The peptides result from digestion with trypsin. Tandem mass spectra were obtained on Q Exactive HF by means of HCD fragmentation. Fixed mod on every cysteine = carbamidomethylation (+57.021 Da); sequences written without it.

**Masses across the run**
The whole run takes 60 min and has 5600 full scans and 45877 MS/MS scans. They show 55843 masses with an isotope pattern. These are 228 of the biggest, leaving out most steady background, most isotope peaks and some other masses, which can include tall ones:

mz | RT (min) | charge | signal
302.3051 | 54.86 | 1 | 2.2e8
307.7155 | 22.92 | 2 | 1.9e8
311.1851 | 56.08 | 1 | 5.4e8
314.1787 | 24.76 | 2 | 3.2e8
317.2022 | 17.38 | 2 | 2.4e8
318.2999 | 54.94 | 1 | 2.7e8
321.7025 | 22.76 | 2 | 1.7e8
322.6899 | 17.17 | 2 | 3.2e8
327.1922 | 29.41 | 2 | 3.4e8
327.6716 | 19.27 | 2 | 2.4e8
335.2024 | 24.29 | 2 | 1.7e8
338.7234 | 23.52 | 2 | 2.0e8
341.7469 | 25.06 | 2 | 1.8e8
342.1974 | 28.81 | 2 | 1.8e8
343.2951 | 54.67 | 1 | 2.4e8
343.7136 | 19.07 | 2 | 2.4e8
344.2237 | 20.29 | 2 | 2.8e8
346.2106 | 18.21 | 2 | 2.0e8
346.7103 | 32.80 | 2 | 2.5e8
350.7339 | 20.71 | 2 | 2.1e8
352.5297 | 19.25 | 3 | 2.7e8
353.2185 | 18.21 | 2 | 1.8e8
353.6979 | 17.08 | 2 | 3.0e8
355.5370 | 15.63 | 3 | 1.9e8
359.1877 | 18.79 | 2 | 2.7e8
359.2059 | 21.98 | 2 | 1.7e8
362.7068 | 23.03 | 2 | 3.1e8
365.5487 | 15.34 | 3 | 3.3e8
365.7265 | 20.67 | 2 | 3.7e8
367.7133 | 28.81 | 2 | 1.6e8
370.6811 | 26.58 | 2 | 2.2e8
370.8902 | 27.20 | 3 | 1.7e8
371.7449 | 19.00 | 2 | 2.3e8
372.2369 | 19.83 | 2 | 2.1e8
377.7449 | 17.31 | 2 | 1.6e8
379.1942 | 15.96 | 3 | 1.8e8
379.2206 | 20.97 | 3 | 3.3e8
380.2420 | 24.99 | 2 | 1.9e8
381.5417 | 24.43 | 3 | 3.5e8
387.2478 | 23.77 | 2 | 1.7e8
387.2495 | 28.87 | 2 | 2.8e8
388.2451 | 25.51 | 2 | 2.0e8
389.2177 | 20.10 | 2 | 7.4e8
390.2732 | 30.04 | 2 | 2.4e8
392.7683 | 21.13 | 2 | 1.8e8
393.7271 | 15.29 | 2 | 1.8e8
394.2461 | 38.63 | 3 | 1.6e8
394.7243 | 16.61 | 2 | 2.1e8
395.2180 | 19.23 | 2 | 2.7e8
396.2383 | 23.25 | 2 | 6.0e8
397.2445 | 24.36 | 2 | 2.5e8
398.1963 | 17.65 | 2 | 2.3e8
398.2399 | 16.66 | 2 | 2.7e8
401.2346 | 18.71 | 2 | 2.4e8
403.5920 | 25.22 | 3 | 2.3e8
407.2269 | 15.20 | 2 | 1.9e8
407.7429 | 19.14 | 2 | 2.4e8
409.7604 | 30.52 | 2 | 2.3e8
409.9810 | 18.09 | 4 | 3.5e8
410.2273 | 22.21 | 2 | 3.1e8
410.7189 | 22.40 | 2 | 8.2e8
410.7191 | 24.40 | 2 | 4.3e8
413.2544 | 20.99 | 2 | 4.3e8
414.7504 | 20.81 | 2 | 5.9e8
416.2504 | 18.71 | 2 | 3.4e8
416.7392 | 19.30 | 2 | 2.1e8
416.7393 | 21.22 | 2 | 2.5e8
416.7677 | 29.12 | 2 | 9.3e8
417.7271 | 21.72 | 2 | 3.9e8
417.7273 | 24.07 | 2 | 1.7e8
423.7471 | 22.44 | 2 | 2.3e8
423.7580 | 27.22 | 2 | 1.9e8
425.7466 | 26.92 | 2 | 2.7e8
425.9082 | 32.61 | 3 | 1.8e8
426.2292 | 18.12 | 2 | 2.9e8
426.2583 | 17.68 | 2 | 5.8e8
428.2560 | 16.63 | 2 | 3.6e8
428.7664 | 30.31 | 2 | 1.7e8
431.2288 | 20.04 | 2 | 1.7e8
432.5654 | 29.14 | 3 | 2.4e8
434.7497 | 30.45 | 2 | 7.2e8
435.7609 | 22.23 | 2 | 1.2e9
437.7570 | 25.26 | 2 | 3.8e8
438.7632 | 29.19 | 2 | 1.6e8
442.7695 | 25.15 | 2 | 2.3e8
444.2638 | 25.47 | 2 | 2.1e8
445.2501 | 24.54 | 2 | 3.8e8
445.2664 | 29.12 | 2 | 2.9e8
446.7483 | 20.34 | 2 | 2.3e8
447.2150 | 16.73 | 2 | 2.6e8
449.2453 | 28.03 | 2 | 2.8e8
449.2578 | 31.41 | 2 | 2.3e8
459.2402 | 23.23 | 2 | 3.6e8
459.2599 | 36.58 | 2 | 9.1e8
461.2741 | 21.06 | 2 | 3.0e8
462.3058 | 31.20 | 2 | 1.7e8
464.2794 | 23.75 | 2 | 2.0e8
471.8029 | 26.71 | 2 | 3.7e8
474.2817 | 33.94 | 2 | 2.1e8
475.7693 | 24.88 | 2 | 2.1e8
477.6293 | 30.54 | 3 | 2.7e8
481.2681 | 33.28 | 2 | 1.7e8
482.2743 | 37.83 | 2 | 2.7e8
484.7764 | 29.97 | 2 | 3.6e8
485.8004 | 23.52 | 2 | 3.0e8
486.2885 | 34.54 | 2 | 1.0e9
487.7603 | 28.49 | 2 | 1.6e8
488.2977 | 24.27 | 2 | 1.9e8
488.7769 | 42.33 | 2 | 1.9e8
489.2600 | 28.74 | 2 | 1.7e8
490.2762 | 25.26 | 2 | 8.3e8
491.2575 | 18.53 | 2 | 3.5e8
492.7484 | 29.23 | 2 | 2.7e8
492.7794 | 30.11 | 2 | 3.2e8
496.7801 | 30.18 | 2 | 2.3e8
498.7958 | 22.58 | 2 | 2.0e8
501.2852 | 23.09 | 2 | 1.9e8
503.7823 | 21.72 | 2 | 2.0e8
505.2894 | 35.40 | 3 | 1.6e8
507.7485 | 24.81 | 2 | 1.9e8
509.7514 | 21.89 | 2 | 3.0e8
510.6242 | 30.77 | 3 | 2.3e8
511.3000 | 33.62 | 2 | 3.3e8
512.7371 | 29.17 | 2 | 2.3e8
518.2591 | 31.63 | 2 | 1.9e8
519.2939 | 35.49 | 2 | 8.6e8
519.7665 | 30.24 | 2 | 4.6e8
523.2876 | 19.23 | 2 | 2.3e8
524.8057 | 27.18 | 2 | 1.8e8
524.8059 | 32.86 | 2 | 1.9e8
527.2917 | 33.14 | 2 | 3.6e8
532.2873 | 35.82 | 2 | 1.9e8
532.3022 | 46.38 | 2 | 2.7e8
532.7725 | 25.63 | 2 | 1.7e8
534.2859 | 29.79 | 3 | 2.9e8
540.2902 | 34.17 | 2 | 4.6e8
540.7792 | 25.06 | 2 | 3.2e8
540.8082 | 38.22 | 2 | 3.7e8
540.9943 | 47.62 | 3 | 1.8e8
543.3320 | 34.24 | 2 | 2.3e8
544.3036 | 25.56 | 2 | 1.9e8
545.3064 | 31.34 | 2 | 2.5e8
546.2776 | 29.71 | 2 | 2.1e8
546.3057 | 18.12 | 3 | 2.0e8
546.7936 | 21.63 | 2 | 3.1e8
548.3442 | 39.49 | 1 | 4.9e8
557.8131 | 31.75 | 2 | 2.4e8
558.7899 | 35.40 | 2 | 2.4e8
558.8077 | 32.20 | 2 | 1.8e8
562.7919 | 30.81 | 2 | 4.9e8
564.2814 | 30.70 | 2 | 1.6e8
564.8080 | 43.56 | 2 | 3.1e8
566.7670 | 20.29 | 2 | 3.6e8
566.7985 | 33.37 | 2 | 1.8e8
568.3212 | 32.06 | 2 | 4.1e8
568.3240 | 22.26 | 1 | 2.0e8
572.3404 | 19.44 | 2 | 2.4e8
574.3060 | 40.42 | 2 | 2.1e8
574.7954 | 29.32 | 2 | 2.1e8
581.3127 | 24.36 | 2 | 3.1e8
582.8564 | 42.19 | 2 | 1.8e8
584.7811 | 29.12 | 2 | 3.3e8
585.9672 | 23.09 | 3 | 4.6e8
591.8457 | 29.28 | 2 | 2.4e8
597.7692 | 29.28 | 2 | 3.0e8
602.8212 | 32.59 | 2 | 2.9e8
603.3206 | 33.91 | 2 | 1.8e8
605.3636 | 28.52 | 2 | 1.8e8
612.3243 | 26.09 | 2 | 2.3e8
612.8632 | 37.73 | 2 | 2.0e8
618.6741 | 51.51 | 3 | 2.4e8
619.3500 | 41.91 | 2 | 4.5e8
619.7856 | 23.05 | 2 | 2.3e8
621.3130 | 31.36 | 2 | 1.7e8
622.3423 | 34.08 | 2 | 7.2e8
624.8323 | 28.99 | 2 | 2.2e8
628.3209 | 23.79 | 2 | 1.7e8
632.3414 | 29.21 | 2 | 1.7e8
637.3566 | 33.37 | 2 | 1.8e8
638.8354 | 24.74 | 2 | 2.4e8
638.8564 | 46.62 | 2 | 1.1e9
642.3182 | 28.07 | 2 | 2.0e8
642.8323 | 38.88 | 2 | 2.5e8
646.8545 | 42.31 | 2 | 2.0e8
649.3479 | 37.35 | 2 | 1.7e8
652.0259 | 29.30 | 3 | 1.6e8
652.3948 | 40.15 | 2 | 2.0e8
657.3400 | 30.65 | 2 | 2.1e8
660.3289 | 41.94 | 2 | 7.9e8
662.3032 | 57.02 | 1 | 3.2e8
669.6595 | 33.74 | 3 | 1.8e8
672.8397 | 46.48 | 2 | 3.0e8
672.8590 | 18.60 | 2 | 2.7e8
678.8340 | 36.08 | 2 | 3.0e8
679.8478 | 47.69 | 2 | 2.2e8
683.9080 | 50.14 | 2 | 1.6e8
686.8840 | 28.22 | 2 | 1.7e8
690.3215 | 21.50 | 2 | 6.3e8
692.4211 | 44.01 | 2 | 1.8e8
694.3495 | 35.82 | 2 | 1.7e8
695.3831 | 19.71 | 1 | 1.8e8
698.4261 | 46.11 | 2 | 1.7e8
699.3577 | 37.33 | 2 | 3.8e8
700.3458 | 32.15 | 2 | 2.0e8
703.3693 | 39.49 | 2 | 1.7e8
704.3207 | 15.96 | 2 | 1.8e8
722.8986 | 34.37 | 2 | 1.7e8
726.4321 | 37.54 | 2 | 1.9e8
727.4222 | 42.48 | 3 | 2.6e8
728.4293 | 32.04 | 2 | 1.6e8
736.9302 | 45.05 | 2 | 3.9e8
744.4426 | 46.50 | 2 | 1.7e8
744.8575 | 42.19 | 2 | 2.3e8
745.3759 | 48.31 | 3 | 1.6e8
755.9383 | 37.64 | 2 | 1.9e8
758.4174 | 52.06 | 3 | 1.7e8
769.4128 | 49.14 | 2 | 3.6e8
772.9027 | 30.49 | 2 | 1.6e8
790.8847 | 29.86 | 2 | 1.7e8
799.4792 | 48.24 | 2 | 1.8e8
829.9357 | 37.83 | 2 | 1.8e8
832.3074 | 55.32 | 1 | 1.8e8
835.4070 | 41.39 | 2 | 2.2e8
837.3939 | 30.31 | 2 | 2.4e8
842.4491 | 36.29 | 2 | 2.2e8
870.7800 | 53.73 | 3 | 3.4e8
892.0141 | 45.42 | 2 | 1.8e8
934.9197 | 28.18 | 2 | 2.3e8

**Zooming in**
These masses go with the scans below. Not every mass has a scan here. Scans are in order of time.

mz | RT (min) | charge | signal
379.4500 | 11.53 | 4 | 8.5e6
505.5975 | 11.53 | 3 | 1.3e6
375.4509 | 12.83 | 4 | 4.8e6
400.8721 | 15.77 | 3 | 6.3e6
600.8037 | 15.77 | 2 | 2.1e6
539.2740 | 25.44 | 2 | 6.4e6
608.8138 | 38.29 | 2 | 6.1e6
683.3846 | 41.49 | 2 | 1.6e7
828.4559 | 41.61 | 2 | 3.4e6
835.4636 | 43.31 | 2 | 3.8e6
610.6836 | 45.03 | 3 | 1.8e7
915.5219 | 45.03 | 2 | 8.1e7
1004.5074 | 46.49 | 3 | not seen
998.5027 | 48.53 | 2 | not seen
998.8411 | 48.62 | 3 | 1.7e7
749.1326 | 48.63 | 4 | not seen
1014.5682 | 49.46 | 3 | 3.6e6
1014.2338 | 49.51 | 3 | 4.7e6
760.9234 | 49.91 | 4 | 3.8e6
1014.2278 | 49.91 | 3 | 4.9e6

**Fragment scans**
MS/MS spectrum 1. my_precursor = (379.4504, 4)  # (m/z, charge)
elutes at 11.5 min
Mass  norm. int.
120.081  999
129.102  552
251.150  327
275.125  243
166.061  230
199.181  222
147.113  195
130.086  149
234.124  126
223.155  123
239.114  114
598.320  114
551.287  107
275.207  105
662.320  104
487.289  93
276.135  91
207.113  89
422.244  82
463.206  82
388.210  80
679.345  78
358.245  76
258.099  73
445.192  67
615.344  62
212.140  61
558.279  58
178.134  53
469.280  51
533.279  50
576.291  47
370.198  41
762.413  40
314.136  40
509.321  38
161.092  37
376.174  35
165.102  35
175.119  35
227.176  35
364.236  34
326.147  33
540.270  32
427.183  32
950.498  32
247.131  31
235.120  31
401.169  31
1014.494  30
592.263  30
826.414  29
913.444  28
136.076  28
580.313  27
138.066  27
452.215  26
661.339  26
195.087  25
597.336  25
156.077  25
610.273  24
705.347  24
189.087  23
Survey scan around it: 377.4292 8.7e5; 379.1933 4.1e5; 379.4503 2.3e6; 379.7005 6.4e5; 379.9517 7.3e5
Peak labels: 147.113 y1 | 275.207 y2 | 422.244 y3 | 551.287 y4 | 679.345 y5 | 826.414 y6 | 913.444 y7 | 1014.494 y8 | 227.176 b2 | 364.236 b3 | 251.150 b4^2 | 129.102 y1-H2O | 130.086 y1-NH3 | 358.245 y3-CH4SO | 487.289 y4-CH4SO | 533.279 y4-H2O | 615.344 y5-CH4SO | 661.339 y5-H2O | 662.320 y5-NH3 | 762.413 y6-CH4SO | 950.498 y8-CH4SO | 199.181 a2 | 161.092 int. TS-CO | 189.087 int. TS | 239.114 int. HT | 247.131 int. HH-CO | 275.125 int. HH | 276.135 int. FQ | 326.147 int. HTS | 376.174 int. HHT | 388.210 int. LHH | 463.206 int. HHTS | 120.081 immonium F
Sequence: ILHHTSFQEM[Oxidation]KK (prob. 0.99)

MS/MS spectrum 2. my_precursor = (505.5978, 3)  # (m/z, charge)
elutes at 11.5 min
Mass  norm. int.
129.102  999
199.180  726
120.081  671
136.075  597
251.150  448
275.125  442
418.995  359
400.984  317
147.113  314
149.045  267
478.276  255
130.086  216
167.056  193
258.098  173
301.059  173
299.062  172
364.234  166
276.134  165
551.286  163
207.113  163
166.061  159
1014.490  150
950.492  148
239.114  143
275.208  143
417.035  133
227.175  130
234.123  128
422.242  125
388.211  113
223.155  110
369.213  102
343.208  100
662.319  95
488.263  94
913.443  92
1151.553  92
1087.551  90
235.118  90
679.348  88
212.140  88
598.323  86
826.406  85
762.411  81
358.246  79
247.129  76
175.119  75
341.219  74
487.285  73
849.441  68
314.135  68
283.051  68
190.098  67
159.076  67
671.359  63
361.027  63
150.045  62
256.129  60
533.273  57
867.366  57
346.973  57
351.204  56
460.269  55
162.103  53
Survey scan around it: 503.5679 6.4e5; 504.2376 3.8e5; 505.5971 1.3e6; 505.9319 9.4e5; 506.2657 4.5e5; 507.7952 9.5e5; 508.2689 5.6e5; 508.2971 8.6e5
The same neutral mass as scan 1, in a different charge state and at about the same time. The peaks in common include scan 1's y1, y2, y3, y4, y5, y6, y7 and y8.
Peak labels: 147.113 y1 | 275.208 y2 | 422.242 y3 | 551.286 y4 | 679.348 y5 | 826.406 y6 | 913.443 y7 | 1014.490 y8 | 1151.553 y9 | 227.175 b2 | 364.234 b3 | 251.150 b4^2 | 129.102 y1-H2O | 130.086 y1-NH3 | 358.246 y3-CH4SO | 487.285 y4-CH4SO | 533.273 y4-H2O | 662.319 y5-NH3 | 762.411 y6-CH4SO | 849.441 y7-CH4SO | 950.492 y8-CH4SO | 1087.551 y9-CH4SO | 671.359 b6-H2O | 199.180 a2 | 388.211 int. LHH | 120.081 immonium F
Sequence: ILHHTSFQEM[Oxidation]KK (prob. 0.99)

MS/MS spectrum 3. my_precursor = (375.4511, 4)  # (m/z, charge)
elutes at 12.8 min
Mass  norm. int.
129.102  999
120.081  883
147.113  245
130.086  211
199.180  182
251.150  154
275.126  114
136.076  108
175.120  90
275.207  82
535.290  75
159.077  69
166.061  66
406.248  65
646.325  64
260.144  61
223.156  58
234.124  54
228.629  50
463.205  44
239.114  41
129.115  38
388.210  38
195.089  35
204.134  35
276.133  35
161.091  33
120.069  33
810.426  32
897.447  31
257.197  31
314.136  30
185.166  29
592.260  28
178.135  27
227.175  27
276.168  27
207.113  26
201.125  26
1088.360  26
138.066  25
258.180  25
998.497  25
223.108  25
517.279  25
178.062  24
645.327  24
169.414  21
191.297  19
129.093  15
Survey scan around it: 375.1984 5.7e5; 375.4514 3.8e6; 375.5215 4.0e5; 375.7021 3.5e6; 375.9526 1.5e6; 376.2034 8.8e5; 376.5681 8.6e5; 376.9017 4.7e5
Relative to scan 2, the neutral mass is about 16.00 Da lighter. Shared peaks include that scan's b2, b4^2, y1 and y2. Shifted by that mass: that scan's y3 to 406.248, y4 to 535.290, y7 to 897.447, y8 to 998.497.
Peak labels: 147.113 y1 | 275.207 y2 | 406.248 y3 | 535.290 y4 | 897.447 y7 | 998.497 y8 | 227.175 b2 | 251.150 b4^2 | 129.102 y1-H2O | 130.086 y1-NH3 | 257.197 y2-H2O | 258.180 y2-NH3 | 517.279 y4-H2O | 646.325 y5-NH3 | 199.180 a2 | 239.114 int. HT | 260.144 int. MK | 275.126 int. HH | 276.133 int. FQ | 388.210 int. LHH | 463.205 int. HHTS | 120.081 immonium F
Sequence: ILHHTSFQEMKK (prob. 0.99)

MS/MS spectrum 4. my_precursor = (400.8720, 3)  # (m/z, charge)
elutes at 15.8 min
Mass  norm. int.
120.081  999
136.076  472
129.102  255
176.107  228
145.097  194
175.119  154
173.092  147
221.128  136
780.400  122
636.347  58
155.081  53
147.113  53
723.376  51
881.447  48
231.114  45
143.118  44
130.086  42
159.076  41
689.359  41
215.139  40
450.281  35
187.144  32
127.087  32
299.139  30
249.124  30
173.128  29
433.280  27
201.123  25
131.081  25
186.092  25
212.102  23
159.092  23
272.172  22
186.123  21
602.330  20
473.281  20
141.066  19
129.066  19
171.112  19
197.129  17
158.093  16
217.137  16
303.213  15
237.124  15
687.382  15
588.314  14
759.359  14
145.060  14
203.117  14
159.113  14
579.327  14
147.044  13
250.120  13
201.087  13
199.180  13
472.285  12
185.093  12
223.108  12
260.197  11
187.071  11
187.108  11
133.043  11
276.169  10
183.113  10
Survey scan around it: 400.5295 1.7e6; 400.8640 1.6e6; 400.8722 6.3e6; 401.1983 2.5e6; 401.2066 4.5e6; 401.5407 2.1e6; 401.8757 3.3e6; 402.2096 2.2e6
Peak labels: 175.119 y1 | 303.213 y2 | 450.281 y3 | 579.327 y4 | 636.347 y5 | 723.376 y6 | 780.400 y7 | 881.447 y8 | 249.124 b2 | 158.093 y1-NH3 | 231.114 b2-H2O | 221.128 a2 | 131.081 int. TG-CO | 141.066 int. TG-H2O | 145.060 int. GS | 145.097 int. TA-CO | 155.081 int. TA-H2O | 159.076 int. TG | 173.092 int. TA | 187.071 int. GE | 276.169 int. FK | 120.081 immonium F
Sequence: FTATGSGEFKR (prob. 0.99)

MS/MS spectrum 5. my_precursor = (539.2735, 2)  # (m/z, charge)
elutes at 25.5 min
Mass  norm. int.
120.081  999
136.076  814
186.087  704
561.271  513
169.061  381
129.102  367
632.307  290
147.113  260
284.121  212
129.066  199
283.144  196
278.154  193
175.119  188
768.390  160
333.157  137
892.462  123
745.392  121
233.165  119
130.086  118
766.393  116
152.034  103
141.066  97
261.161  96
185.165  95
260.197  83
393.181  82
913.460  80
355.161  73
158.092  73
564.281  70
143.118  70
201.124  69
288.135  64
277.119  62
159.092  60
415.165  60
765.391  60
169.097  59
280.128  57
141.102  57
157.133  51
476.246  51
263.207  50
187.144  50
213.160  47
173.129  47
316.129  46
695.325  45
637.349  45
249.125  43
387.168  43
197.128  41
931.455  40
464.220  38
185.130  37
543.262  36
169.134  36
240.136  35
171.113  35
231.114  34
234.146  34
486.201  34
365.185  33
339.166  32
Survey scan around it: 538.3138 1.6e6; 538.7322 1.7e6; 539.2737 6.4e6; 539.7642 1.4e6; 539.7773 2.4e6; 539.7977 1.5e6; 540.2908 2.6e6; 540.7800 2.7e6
Peak labels: 147.113 y1 | 278.154 y2 | 393.181 y3 | 464.220 y4 | 561.271 y5 | 632.307 y6 | 745.392 y7 | 892.462 y8 | 186.087 b2 | 333.157 b3 | 129.102 y1-H2O | 130.086 y1-NH3 | 543.262 y5-H2O | 169.061 b2-NH3 | 316.129 b3-NH3 | 158.092 a2 | 141.102 int. AP-CO | 157.133 int. LA-CO | 169.097 int. AP | 185.130 int. LA | 233.165 int. FL-CO | 240.136 int. APA | 261.161 int. FL | 355.161 int. APAD | 415.165 int. PADM | 120.081 immonium F
Sequence: GQFLAPADMK (prob. 0.99)

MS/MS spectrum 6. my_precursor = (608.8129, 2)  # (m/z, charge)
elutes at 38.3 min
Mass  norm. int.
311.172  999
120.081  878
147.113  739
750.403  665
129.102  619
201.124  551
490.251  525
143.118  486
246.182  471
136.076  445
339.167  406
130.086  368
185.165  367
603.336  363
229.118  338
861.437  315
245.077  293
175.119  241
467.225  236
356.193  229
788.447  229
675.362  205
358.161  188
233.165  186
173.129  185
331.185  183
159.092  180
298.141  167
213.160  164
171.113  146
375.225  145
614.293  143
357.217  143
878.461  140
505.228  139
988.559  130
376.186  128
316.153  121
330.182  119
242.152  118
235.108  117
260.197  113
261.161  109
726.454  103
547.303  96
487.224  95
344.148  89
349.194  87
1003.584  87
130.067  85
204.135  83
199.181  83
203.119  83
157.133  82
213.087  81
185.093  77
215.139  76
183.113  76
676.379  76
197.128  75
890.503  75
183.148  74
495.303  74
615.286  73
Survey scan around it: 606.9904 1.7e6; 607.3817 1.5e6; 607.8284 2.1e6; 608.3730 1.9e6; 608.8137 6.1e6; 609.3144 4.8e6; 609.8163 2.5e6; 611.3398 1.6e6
Peak labels: 147.113 y1 | 246.182 y2 | 375.225 y3 | 490.251 y4 | 603.336 y5 | 750.403 y6 | 878.461 y7 | 339.167 b4 | 467.225 b5 | 614.293 b6 | 129.102 y1-H2O | 130.086 y1-NH3 | 357.217 y3-H2O | 861.437 y7-NH3 | 311.172 a4 | 344.148 int. DEV | 356.193 int. GGLQ | 358.161 int. IDE | 376.186 int. FID | 505.228 int. FIDE | 120.081 immonium F
Sequence: [Gln->pyro-Glu]-QGGLQFIDEVK (prob. 0.99)

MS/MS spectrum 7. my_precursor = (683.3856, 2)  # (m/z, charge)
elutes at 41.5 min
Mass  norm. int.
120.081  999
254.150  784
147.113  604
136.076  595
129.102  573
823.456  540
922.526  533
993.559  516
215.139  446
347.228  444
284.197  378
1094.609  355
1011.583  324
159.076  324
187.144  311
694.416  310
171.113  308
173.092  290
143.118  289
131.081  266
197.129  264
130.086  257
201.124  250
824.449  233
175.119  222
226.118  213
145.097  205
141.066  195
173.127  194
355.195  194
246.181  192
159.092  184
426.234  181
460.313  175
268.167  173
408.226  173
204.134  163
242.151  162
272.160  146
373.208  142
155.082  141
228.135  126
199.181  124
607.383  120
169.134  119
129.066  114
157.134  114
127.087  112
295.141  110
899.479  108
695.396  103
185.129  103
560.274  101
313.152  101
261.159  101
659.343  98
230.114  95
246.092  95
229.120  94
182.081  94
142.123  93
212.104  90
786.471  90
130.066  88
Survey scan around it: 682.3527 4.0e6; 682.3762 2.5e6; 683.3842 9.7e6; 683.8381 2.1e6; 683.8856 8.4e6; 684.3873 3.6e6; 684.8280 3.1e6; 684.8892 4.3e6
Peak labels: 147.113 y1 | 246.181 y2 | 347.228 y3 | 460.313 y4 | 607.383 y5 | 694.416 y6 | 823.456 y7 | 922.526 y8 | 993.559 y9 | 1094.609 y10 | 159.076 b2 | 272.160 b3 | 373.208 b4 | 129.102 y1-H2O | 130.086 y1-NH3 | 141.066 b2-H2O | 254.150 b3-H2O | 355.195 b4-H2O | 426.234 b5-H2O | 131.081 a2 | 143.118 int. AV-CO | 145.097 int. TA-CO | 155.082 int. TA-H2O | 171.113 int. AV | 173.092 int. TA | 173.127 int. TV-CO | 187.144 int. TL-CO | 197.129 int. TL-H2O | 201.124 int. TV | 215.139 int. TL | 229.120 int. VE | 261.159 int. FL | 120.081 immonium F
Sequence: GTLTAVESFLTVK (prob. 0.99)

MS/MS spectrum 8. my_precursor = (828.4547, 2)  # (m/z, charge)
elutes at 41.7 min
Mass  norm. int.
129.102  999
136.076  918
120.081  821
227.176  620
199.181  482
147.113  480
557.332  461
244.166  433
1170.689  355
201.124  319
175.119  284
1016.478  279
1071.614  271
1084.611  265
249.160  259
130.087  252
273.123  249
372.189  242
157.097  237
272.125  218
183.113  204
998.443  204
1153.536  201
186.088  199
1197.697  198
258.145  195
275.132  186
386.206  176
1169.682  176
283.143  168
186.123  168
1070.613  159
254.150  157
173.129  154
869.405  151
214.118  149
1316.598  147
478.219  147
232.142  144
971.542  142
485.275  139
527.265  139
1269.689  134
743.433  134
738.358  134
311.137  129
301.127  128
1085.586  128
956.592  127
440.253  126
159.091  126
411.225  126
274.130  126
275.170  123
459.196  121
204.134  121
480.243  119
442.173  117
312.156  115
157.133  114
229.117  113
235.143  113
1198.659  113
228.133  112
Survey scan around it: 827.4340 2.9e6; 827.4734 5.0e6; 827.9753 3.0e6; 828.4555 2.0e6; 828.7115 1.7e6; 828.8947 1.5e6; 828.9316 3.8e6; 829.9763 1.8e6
Peak labels: 147.113 y1 | 557.332 y5 | 743.433 y7 | 971.542 y9 | 1084.611 y10 | 1197.697 y11 | 459.196 b5 | 129.102 y1-H2O | 130.087 y1-NH3 | 442.173 b5-NH3
Sequence: GGMNVILEVSVPDVVK (prob. 0.90)

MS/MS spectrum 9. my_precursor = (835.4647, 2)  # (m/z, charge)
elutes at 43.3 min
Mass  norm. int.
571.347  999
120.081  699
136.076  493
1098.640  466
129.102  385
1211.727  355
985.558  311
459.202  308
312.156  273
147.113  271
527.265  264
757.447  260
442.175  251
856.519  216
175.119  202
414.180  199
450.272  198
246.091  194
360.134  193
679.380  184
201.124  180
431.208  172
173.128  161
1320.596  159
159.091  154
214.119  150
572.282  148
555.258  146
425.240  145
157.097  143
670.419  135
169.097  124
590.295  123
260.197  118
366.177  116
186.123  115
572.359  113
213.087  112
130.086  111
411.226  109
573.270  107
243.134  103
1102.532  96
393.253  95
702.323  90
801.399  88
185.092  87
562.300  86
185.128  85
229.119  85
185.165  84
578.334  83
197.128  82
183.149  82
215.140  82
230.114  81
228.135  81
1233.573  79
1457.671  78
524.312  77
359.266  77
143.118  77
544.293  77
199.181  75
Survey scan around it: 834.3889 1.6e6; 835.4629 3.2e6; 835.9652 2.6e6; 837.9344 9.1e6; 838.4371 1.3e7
Peak labels: none
Sequence: none found

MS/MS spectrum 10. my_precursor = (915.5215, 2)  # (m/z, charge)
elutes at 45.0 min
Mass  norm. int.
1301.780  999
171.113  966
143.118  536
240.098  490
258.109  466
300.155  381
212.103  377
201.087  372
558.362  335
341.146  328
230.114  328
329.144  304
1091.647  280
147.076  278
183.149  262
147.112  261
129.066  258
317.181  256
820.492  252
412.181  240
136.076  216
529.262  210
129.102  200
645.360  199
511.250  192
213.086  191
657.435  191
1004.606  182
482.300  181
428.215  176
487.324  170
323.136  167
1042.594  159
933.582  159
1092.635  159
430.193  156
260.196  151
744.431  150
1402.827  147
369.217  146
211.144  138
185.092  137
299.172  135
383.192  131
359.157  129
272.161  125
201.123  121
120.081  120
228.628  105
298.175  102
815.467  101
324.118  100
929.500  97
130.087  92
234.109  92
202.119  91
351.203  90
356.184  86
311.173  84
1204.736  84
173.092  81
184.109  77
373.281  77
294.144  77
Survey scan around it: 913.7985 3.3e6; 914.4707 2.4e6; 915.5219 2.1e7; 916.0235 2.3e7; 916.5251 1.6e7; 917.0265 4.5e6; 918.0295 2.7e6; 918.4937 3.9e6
Peak labels: 147.112 y1 | 260.196 y2 | 373.281 y3 | 487.324 y4 | 558.362 y5 | 657.435 y6 | 820.492 y7 | 933.582 y8 | 1004.606 y9 | 1091.647 y10 | 1204.736 y11 | 1301.780 y12 | 1402.827 y13 | 171.113 b2 | 300.155 b3 | 428.215 b4 | 529.262 b5 | 129.102 y1-H2O | 130.087 y1-NH3 | 511.250 b5-H2O | 143.118 a2 | 272.161 a3 | 173.092 int. AE-CO | 183.149 int. PL-CO | 201.087 int. AE | 201.123 int. LS | 202.119 int. QT-CO | 211.144 int. PL | 212.103 int. QT-H2O | 230.114 int. QT | 240.098 int. EQ-H2O | 258.109 int. EQ | 298.175 int. PLS | 299.172 int. ANL | 329.144 int. AEQ | 341.146 int. EQT-H2O | 359.157 int. EQT | 430.193 int. AEQT | 482.300 int. PLSAL | 645.360 int. PLSALY | 136.076 immonium Y
Sequence: VAEQTPLSALYVANLIK (prob. 0.99)

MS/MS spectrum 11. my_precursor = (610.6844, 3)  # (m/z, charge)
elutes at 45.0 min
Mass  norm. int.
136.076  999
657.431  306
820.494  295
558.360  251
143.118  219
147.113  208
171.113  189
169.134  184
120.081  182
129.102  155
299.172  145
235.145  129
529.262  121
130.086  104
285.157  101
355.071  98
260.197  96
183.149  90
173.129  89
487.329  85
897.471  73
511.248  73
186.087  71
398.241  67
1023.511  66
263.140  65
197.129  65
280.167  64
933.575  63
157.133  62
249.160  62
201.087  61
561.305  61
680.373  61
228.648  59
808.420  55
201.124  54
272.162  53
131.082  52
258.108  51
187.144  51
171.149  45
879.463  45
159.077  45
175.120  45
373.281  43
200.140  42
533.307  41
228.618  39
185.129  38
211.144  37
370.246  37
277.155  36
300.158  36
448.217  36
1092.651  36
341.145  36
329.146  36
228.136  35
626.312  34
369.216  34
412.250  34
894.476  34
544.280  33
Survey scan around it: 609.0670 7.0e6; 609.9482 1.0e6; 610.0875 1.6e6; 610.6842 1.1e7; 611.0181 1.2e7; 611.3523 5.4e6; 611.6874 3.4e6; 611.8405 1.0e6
The same neutral mass as scan 10, at another charge and at about the same time. Shared peaks include that scan's y1, y2, y3, y4, y5, y6, y7 and y8.
Peak labels: 147.113 y1 | 260.197 y2 | 373.281 y3 | 187.144 y3^2 | 487.329 y4 | 558.360 y5 | 657.431 y6 | 820.494 y7 | 933.575 y8 | 171.113 b2 | 300.158 b3 | 529.262 b5 | 626.312 b6 | 897.471 b9 | 129.102 y1-H2O | 130.086 y1-NH3 | 511.248 b5-H2O | 808.420 b8-H2O | 879.463 b9-H2O | 143.118 a2 | 272.162 a3 | 131.082 int. SA-CO | 157.133 int. AL-CO | 159.077 int. SA | 173.129 int. LS-CO | 183.149 int. PL-CO | 185.129 int. AL | 186.087 int. AN | 200.140 int. NL-CO | 201.087 int. AE | 201.124 int. LS | 211.144 int. PL | 228.136 int. NL | 235.145 int. YV-CO | 249.160 int. LY-CO | 258.108 int. EQ | 263.140 int. YV | 277.155 int. LY | 285.157 int. VAN | 299.172 int. ANL | 329.146 int. AEQ | 369.216 int. PLSA | 398.241 int. VANL | 448.217 int. YVAN | 136.076 immonium Y
Sequence: VAEQTPLSALYVANLIK (prob. 0.99)

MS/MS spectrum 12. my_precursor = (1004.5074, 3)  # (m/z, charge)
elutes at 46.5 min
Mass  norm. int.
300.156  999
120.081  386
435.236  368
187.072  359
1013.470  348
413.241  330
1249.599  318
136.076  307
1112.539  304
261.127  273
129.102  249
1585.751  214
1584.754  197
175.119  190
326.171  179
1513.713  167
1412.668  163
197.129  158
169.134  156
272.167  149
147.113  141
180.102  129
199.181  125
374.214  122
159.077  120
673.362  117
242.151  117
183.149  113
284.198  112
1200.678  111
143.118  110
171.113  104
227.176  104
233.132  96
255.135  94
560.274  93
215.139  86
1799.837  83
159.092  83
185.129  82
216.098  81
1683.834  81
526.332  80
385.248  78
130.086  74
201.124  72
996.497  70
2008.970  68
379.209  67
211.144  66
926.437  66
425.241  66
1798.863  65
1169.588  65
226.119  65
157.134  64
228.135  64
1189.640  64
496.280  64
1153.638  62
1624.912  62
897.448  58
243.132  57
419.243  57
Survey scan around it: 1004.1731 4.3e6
Peak labels: 175.119 y1 | 435.236 y3 | 926.437 y7 | 1013.470 y8 | 1112.539 y9 | 1249.599 y10 | 1412.668 y11 | 1513.713 y12 | 1584.754 y13 | 1683.834 y14 | 1798.863 y15 | 2008.970 y17 | 187.072 b2 | 300.156 b3 | 413.241 b4 | 673.362 b6 | 159.077 a2 | 385.248 a4 | 143.118 int. VA-CO | 157.134 int. AL-CO | 171.113 int. VA | 183.149 int. PL-CO | 185.129 int. AL | 197.129 int. IT-H2O | 199.181 int. LI-CO | 211.144 int. PL | 215.139 int. IT | 216.098 int. TN | 227.176 int. LI | 233.132 int. LM[Oxidation]-CO | 261.127 int. LM[Oxidation] | 326.171 int. PLD | 374.214 int. ILM[Oxidation] | 425.241 int. PLDV | 496.280 int. PLDVA | 120.081 immonium F | 136.076 immonium Y | 1585.751 y13+i
Sequence: DALILM[Oxidation]ITNPLDVATYHVSTQFDYPR with an M+2 precursor (prob. 0.50) or DAIILM[Oxidation]ITNPLDVATYHVSTQFDYPR with an M+2 precursor (prob. 0.50)

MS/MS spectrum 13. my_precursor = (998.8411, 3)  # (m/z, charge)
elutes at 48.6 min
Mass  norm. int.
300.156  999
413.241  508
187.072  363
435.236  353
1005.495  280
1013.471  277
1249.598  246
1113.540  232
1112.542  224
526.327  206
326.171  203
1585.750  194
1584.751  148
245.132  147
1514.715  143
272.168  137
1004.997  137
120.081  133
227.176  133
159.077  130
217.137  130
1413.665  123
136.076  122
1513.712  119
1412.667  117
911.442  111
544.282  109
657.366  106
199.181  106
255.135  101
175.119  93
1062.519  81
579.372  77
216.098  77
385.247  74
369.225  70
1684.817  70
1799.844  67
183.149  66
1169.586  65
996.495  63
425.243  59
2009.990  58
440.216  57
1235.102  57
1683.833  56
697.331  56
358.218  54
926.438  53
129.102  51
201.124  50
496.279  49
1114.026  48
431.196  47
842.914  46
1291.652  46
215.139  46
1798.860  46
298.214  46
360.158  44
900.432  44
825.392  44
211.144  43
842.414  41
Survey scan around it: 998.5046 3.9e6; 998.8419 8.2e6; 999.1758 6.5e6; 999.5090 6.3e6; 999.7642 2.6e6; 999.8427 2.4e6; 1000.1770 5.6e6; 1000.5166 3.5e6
Peak labels: 175.119 y1 | 272.168 y2 | 435.236 y3 | 697.331 y5 | 825.392 y6 | 926.438 y7 | 1013.471 y8 | 1112.542 y9 | 1249.598 y10 | 1412.667 y11 | 1513.712 y12 | 1584.751 y13 | 1683.833 y14 | 842.414 y14^2 | 1798.860 y15 | 1004.997 y17^2 | 1062.519 y18^2 | 1169.586 y20^2 | 1235.102 y21^2 | 1291.652 y22^2 | 187.072 b2 | 300.156 b3 | 413.241 b4 | 526.327 b5 | 657.366 b6 | 996.495 y17-NH3^2 | 159.077 a2 | 385.247 a4 | 183.149 int. PL-CO | 199.181 int. LI-CO | 211.144 int. PL | 215.139 int. IT | 217.137 int. LM-CO | 227.176 int. LI | 245.132 int. LM | 298.214 int. ALI | 326.171 int. N[Deamidated]PL | 358.218 int. ILM | 425.243 int. PLDV | 496.279 int. PLDVA | 120.081 immonium F | 136.076 immonium Y | 842.914 y14^2+i | 1005.495 y17^2+i | 1113.540 y9+i | 1413.665 y11+i | 1514.715 y12+i | 1585.750 y13+i
Sequence: DALILMITN[Deamidated]PLDVATYHVSTQFDYPR (prob. 0.75) or DALILMITNPLDVATYHVSTQFDYPR with an M+1 precursor (prob. 0.05) or DAIILMITNPLDVATYHVSTQFDYPR with an M+1 precursor (prob. 0.05)

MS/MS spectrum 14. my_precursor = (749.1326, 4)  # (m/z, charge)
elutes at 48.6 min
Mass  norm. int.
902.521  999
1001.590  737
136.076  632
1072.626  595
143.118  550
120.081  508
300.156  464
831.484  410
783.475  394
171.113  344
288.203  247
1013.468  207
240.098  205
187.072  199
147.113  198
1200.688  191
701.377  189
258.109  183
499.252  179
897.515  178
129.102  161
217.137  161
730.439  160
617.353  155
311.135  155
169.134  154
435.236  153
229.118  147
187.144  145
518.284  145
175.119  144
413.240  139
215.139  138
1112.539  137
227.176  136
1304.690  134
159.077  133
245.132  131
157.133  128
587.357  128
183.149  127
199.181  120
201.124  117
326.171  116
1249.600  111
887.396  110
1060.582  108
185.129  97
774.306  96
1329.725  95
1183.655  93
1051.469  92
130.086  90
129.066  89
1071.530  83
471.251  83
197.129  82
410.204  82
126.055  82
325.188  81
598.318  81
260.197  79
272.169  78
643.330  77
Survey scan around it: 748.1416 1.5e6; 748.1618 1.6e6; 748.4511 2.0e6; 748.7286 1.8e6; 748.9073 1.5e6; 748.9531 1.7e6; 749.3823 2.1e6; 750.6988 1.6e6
Peak labels: 175.119 y1 | 272.169 y2 | 435.236 y3 | 1013.468 y8 | 1112.539 y9 | 1249.600 y10 | 187.072 b2 | 300.156 b3 | 413.240 b4 | 159.077 a2 | 325.188 int. NPL | 326.171 int. PLD | 120.081 immonium F | 136.076 immonium Y
Sequence: DALILMITNPLDVATYHVSTQFDYPR (prob. 0.45) or DAIILMITNPLDVATYHVSTQFDYPR (prob. 0.45)

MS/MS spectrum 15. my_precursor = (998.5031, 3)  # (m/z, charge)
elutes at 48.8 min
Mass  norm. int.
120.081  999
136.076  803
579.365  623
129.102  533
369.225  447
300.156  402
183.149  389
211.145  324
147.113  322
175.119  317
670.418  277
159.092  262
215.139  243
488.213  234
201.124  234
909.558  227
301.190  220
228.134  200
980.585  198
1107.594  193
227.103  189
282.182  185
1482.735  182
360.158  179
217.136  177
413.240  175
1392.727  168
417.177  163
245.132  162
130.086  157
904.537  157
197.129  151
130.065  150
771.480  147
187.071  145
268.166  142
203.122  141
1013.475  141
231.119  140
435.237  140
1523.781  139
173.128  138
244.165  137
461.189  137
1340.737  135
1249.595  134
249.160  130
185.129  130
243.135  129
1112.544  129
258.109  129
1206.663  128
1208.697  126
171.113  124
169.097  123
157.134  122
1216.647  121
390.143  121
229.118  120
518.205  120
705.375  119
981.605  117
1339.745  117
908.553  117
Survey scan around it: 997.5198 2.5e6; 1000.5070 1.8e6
Peak labels: 175.119 y1 | 435.237 y3 | 1013.475 y8 | 1112.544 y9 | 1249.595 y10 | 187.071 b2 | 300.156 b3 | 413.240 b4 | 120.081 immonium F | 136.076 immonium Y
Sequence: DALILMITNPLDVATYHVSTQFDYPR (prob. 0.45) or DAIILMITNPLDVATYHVSTQFDYPR (prob. 0.45)
Probable second peptide in the scan: VMELMDAVDNWIPLPPR/2 at m/z 998.50, with 231.119 b2 | 360.158 b3 | 369.225 y3 | 579.365 y5 | 1107.594 y9 | 1206.663 y10 | 1392.727 y12

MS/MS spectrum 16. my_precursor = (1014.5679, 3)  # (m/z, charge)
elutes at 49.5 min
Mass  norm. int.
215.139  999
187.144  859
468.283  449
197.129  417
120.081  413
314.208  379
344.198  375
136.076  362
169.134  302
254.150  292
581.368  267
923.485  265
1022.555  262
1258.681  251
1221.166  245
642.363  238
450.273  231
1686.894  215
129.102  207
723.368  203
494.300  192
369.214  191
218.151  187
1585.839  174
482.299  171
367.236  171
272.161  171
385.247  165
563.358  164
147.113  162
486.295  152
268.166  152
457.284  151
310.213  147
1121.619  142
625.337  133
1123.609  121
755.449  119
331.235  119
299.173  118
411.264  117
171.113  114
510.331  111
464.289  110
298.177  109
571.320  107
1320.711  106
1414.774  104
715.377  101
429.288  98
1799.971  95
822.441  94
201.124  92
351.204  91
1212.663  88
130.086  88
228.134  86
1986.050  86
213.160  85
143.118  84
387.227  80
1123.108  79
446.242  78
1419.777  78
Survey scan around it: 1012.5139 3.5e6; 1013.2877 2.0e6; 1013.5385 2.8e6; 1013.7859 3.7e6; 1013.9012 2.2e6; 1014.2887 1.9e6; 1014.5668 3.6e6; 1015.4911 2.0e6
Peak labels: 147.113 y1 | 218.151 y2 | 331.235 y3 | 494.300 y4 | 723.368 y6 | 822.441 y7 | 923.485 y8 | 1022.555 y9 | 1121.619 y10 | 1258.681 y11 | 1414.774 y13 | 1585.839 y15 | 1686.894 y16 | 1799.971 y17 | 1123.108 y21^2 | 1221.166 y23^2 | 215.139 b2 | 314.208 b3 | 385.247 b4 | 486.295 b5 | 129.102 y1-H2O | 130.086 y1-NH3 | 201.124 y2-NH3 | 1212.663 y23-NH3^2 | 197.129 b2-H2O | 367.236 b4-H2O | 468.283 b5-H2O | 581.368 b6-H2O | 187.144 a2 | 143.118 int. VA-CO | 171.113 int. VA | 213.160 int. LV | 228.134 int. LN | 254.150 int. VAT-H2O | 272.161 int. VAT | 299.173 int. LNA | 310.213 int. LPV | 344.198 int. PVF | 411.264 int. TLPV | 446.242 int. FLNA | 457.284 int. LPVF | 642.363 int. PVFLNA | 120.081 immonium F | 136.076 immonium Y | 1123.609 y21^2+i
Sequence: TLVATLPVFLNALTGNGVHVVTVNDYLAK with an M+2 precursor (prob. 0.99)

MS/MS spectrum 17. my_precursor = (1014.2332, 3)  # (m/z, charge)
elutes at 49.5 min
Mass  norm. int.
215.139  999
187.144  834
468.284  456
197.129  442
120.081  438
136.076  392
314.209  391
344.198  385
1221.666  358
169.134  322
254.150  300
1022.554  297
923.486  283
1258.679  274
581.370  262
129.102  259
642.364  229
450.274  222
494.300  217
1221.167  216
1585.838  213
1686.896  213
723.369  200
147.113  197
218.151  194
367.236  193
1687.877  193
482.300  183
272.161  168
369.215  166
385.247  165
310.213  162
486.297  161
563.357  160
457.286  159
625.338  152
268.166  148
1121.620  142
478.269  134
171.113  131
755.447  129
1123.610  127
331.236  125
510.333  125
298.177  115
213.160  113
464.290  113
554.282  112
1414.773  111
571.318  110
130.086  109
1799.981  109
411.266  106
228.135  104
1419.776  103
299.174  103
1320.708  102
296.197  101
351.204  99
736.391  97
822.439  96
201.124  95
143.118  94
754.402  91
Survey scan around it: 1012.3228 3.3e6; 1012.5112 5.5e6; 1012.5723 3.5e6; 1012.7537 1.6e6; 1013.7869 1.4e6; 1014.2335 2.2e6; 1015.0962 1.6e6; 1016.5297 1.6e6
Peak labels: 147.113 y1 | 218.151 y2 | 331.236 y3 | 494.300 y4 | 723.369 y6 | 822.439 y7 | 923.486 y8 | 1022.554 y9 | 1121.620 y10 | 1258.679 y11 | 1414.773 y13 | 1585.838 y15 | 1686.896 y16 | 1799.981 y17 | 1221.167 y23^2 | 215.139 b2 | 314.209 b3 | 385.247 b4 | 486.297 b5 | 129.102 y1-H2O | 130.086 y1-NH3 | 201.124 y2-NH3 | 197.129 b2-H2O | 296.197 b3-H2O | 367.236 b4-H2O | 468.284 b5-H2O | 581.370 b6-H2O | 187.144 a2 | 143.118 int. VA-CO | 171.113 int. VA | 213.160 int. LV | 228.135 int. LN | 254.150 int. VAT-H2O | 272.161 int. VAT | 299.174 int. LNA | 310.213 int. LPV | 344.198 int. PVF | 457.286 int. LPVF | 642.364 int. PVFLNA | 120.081 immonium F | 136.076 immonium Y | 1221.666 y23^2+i
Sequence: TLVATLPVFLNALTGNGVHVVTVNDYLAK with an M+1 precursor (prob. 0.75) or TLVATLPVFLN[Deamidated]ALTGNGVHVVTVNDYLAK (prob. 0.20)

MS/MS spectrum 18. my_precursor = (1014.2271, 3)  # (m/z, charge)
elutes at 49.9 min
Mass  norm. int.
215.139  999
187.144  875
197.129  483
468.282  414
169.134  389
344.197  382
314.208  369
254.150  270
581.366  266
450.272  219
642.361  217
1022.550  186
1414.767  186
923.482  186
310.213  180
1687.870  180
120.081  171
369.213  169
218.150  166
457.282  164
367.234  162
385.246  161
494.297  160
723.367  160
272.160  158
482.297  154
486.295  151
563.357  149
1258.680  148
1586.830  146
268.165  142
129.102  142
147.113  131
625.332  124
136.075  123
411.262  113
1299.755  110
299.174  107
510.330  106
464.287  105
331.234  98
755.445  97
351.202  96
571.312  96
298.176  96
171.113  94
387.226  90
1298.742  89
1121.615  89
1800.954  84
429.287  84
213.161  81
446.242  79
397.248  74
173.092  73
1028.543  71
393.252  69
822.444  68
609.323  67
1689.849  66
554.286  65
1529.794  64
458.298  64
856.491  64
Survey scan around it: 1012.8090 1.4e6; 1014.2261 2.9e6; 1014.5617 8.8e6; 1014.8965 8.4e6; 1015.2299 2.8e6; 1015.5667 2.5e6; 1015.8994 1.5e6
Peak labels: 147.113 y1 | 218.150 y2 | 331.234 y3 | 494.297 y4 | 609.323 y5 | 723.367 y6 | 822.444 y7 | 923.482 y8 | 1022.550 y9 | 1121.615 y10 | 1258.680 y11 | 1414.767 y13 | 1529.794 y14 | 1586.830 y15 | 1687.870 y16 | 1800.954 y17 | 215.139 b2 | 314.208 b3 | 385.246 b4 | 486.295 b5 | 129.102 y1-H2O | 197.129 b2-H2O | 367.234 b4-H2O | 468.282 b5-H2O | 581.366 b6-H2O | 187.144 a2 | 458.298 a5 | 171.113 int. VA | 173.092 int. AT | 213.161 int. LV | 254.150 int. VAT-H2O | 272.160 int. VAT | 299.174 int. LNA | 310.213 int. LPV | 344.197 int. PVF | 411.262 int. TLPV | 446.242 int. FLNA | 457.282 int. LPVF | 642.361 int. PVFLNA | 120.081 immonium F | 136.075 immonium Y
Sequence: TLVATLPVFLNALTGN[Deamidated]GVHVVTVNDYLAK (prob. 0.99)

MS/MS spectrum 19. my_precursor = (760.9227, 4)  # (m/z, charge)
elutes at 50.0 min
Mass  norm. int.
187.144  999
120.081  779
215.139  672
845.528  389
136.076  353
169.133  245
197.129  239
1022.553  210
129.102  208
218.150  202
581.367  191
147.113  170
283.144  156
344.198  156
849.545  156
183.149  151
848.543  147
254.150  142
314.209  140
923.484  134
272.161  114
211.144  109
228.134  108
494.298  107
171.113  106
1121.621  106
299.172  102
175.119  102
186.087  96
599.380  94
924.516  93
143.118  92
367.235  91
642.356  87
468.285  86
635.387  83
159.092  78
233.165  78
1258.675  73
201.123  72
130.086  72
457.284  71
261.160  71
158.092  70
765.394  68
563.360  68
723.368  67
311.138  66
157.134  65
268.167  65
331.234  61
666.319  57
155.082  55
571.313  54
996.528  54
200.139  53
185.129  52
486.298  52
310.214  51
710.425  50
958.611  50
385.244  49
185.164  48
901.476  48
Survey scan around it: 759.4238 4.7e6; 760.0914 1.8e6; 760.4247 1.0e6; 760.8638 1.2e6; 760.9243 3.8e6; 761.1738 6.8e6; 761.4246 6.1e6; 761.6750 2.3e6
Same neutral mass as scan 18, in a different charge state and at about the same time. Recurring here: scan 18's y2, y3, y4, y6, y8, y9, y10 and y11.
Peak labels: 147.113 y1 | 218.150 y2 | 331.234 y3 | 494.298 y4 | 723.368 y6 | 923.484 y8 | 1022.553 y9 | 1121.621 y10 | 1258.675 y11 | 215.139 b2 | 314.209 b3 | 385.244 b4 | 486.298 b5 | 599.380 b6 | 129.102 y1-H2O | 130.086 y1-NH3 | 200.139 y2-H2O | 201.123 y2-NH3 | 197.129 b2-H2O | 367.235 b4-H2O | 468.285 b5-H2O | 581.367 b6-H2O | 187.144 a2 | 143.118 int. VA-CO | 157.134 int. AL-CO | 158.092 int. NA-CO | 171.113 int. VA | 183.149 int. LP-CO | 185.129 int. AL | 186.087 int. NA | 211.144 int. LP | 228.134 int. LN | 233.165 int. FL-CO | 254.150 int. VAT-H2O | 261.160 int. FL | 272.161 int. VAT | 299.172 int. LNA | 310.214 int. LPV | 344.198 int. PVF | 457.284 int. LPVF | 120.081 immonium F | 136.076 immonium Y
Sequence: TLVATLPVFLNALTGN[Deamidated]GVHVVTVNDYLAK (prob. 0.80) or TLVATLPVFLN[Deamidated]ALTGNGVHVVTVNDYLAK (prob. 0.05)

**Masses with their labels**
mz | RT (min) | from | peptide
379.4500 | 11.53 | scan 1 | ILHHTSFQEM[Oxidation]KK
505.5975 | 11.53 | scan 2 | ILHHTSFQEM[Oxidation]KK
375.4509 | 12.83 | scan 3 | ILHHTSFQEMKK
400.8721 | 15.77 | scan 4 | FTATGSGEFKR
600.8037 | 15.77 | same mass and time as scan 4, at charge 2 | FTATGSGEFKR
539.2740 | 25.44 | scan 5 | GQFLAPADMK
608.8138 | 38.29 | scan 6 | [Gln->pyro-Glu]-QGGLQFIDEVK
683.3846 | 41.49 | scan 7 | GTLTAVESFLTVK
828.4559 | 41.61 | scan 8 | GGMNVILEVSVPDVVK
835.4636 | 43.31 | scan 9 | not assigned
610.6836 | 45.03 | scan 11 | VAEQTPLSALYVANLIK
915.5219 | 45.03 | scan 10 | VAEQTPLSALYVANLIK
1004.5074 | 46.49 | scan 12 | DALILM[Oxidation]ITNPLDVATYHVSTQFDYPR with an M+2 precursor (I or L uncertain)
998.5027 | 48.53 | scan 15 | DALILMITNPLDVATYHVSTQFDYPR (I or L uncertain)
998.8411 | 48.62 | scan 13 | DALILMITN[Deamidated]PLDVATYHVSTQFDYPR (I or L uncertain)
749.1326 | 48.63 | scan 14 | DALILMITNPLDVATYHVSTQFDYPR (I or L uncertain)
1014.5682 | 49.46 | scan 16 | TLVATLPVFLNALTGNGVHVVTVNDYLAK with an M+2 precursor
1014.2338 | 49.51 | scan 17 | TLVATLPVFLNALTGNGVHVVTVNDYLAK with an M+1 precursor (uncertain)
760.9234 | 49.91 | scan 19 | TLVATLPVFLNALTGN[Deamidated]GVHVVTVNDYLAK (site uncertain)
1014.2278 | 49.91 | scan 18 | TLVATLPVFLNALTGN[Deamidated]GVHVVTVNDYLAK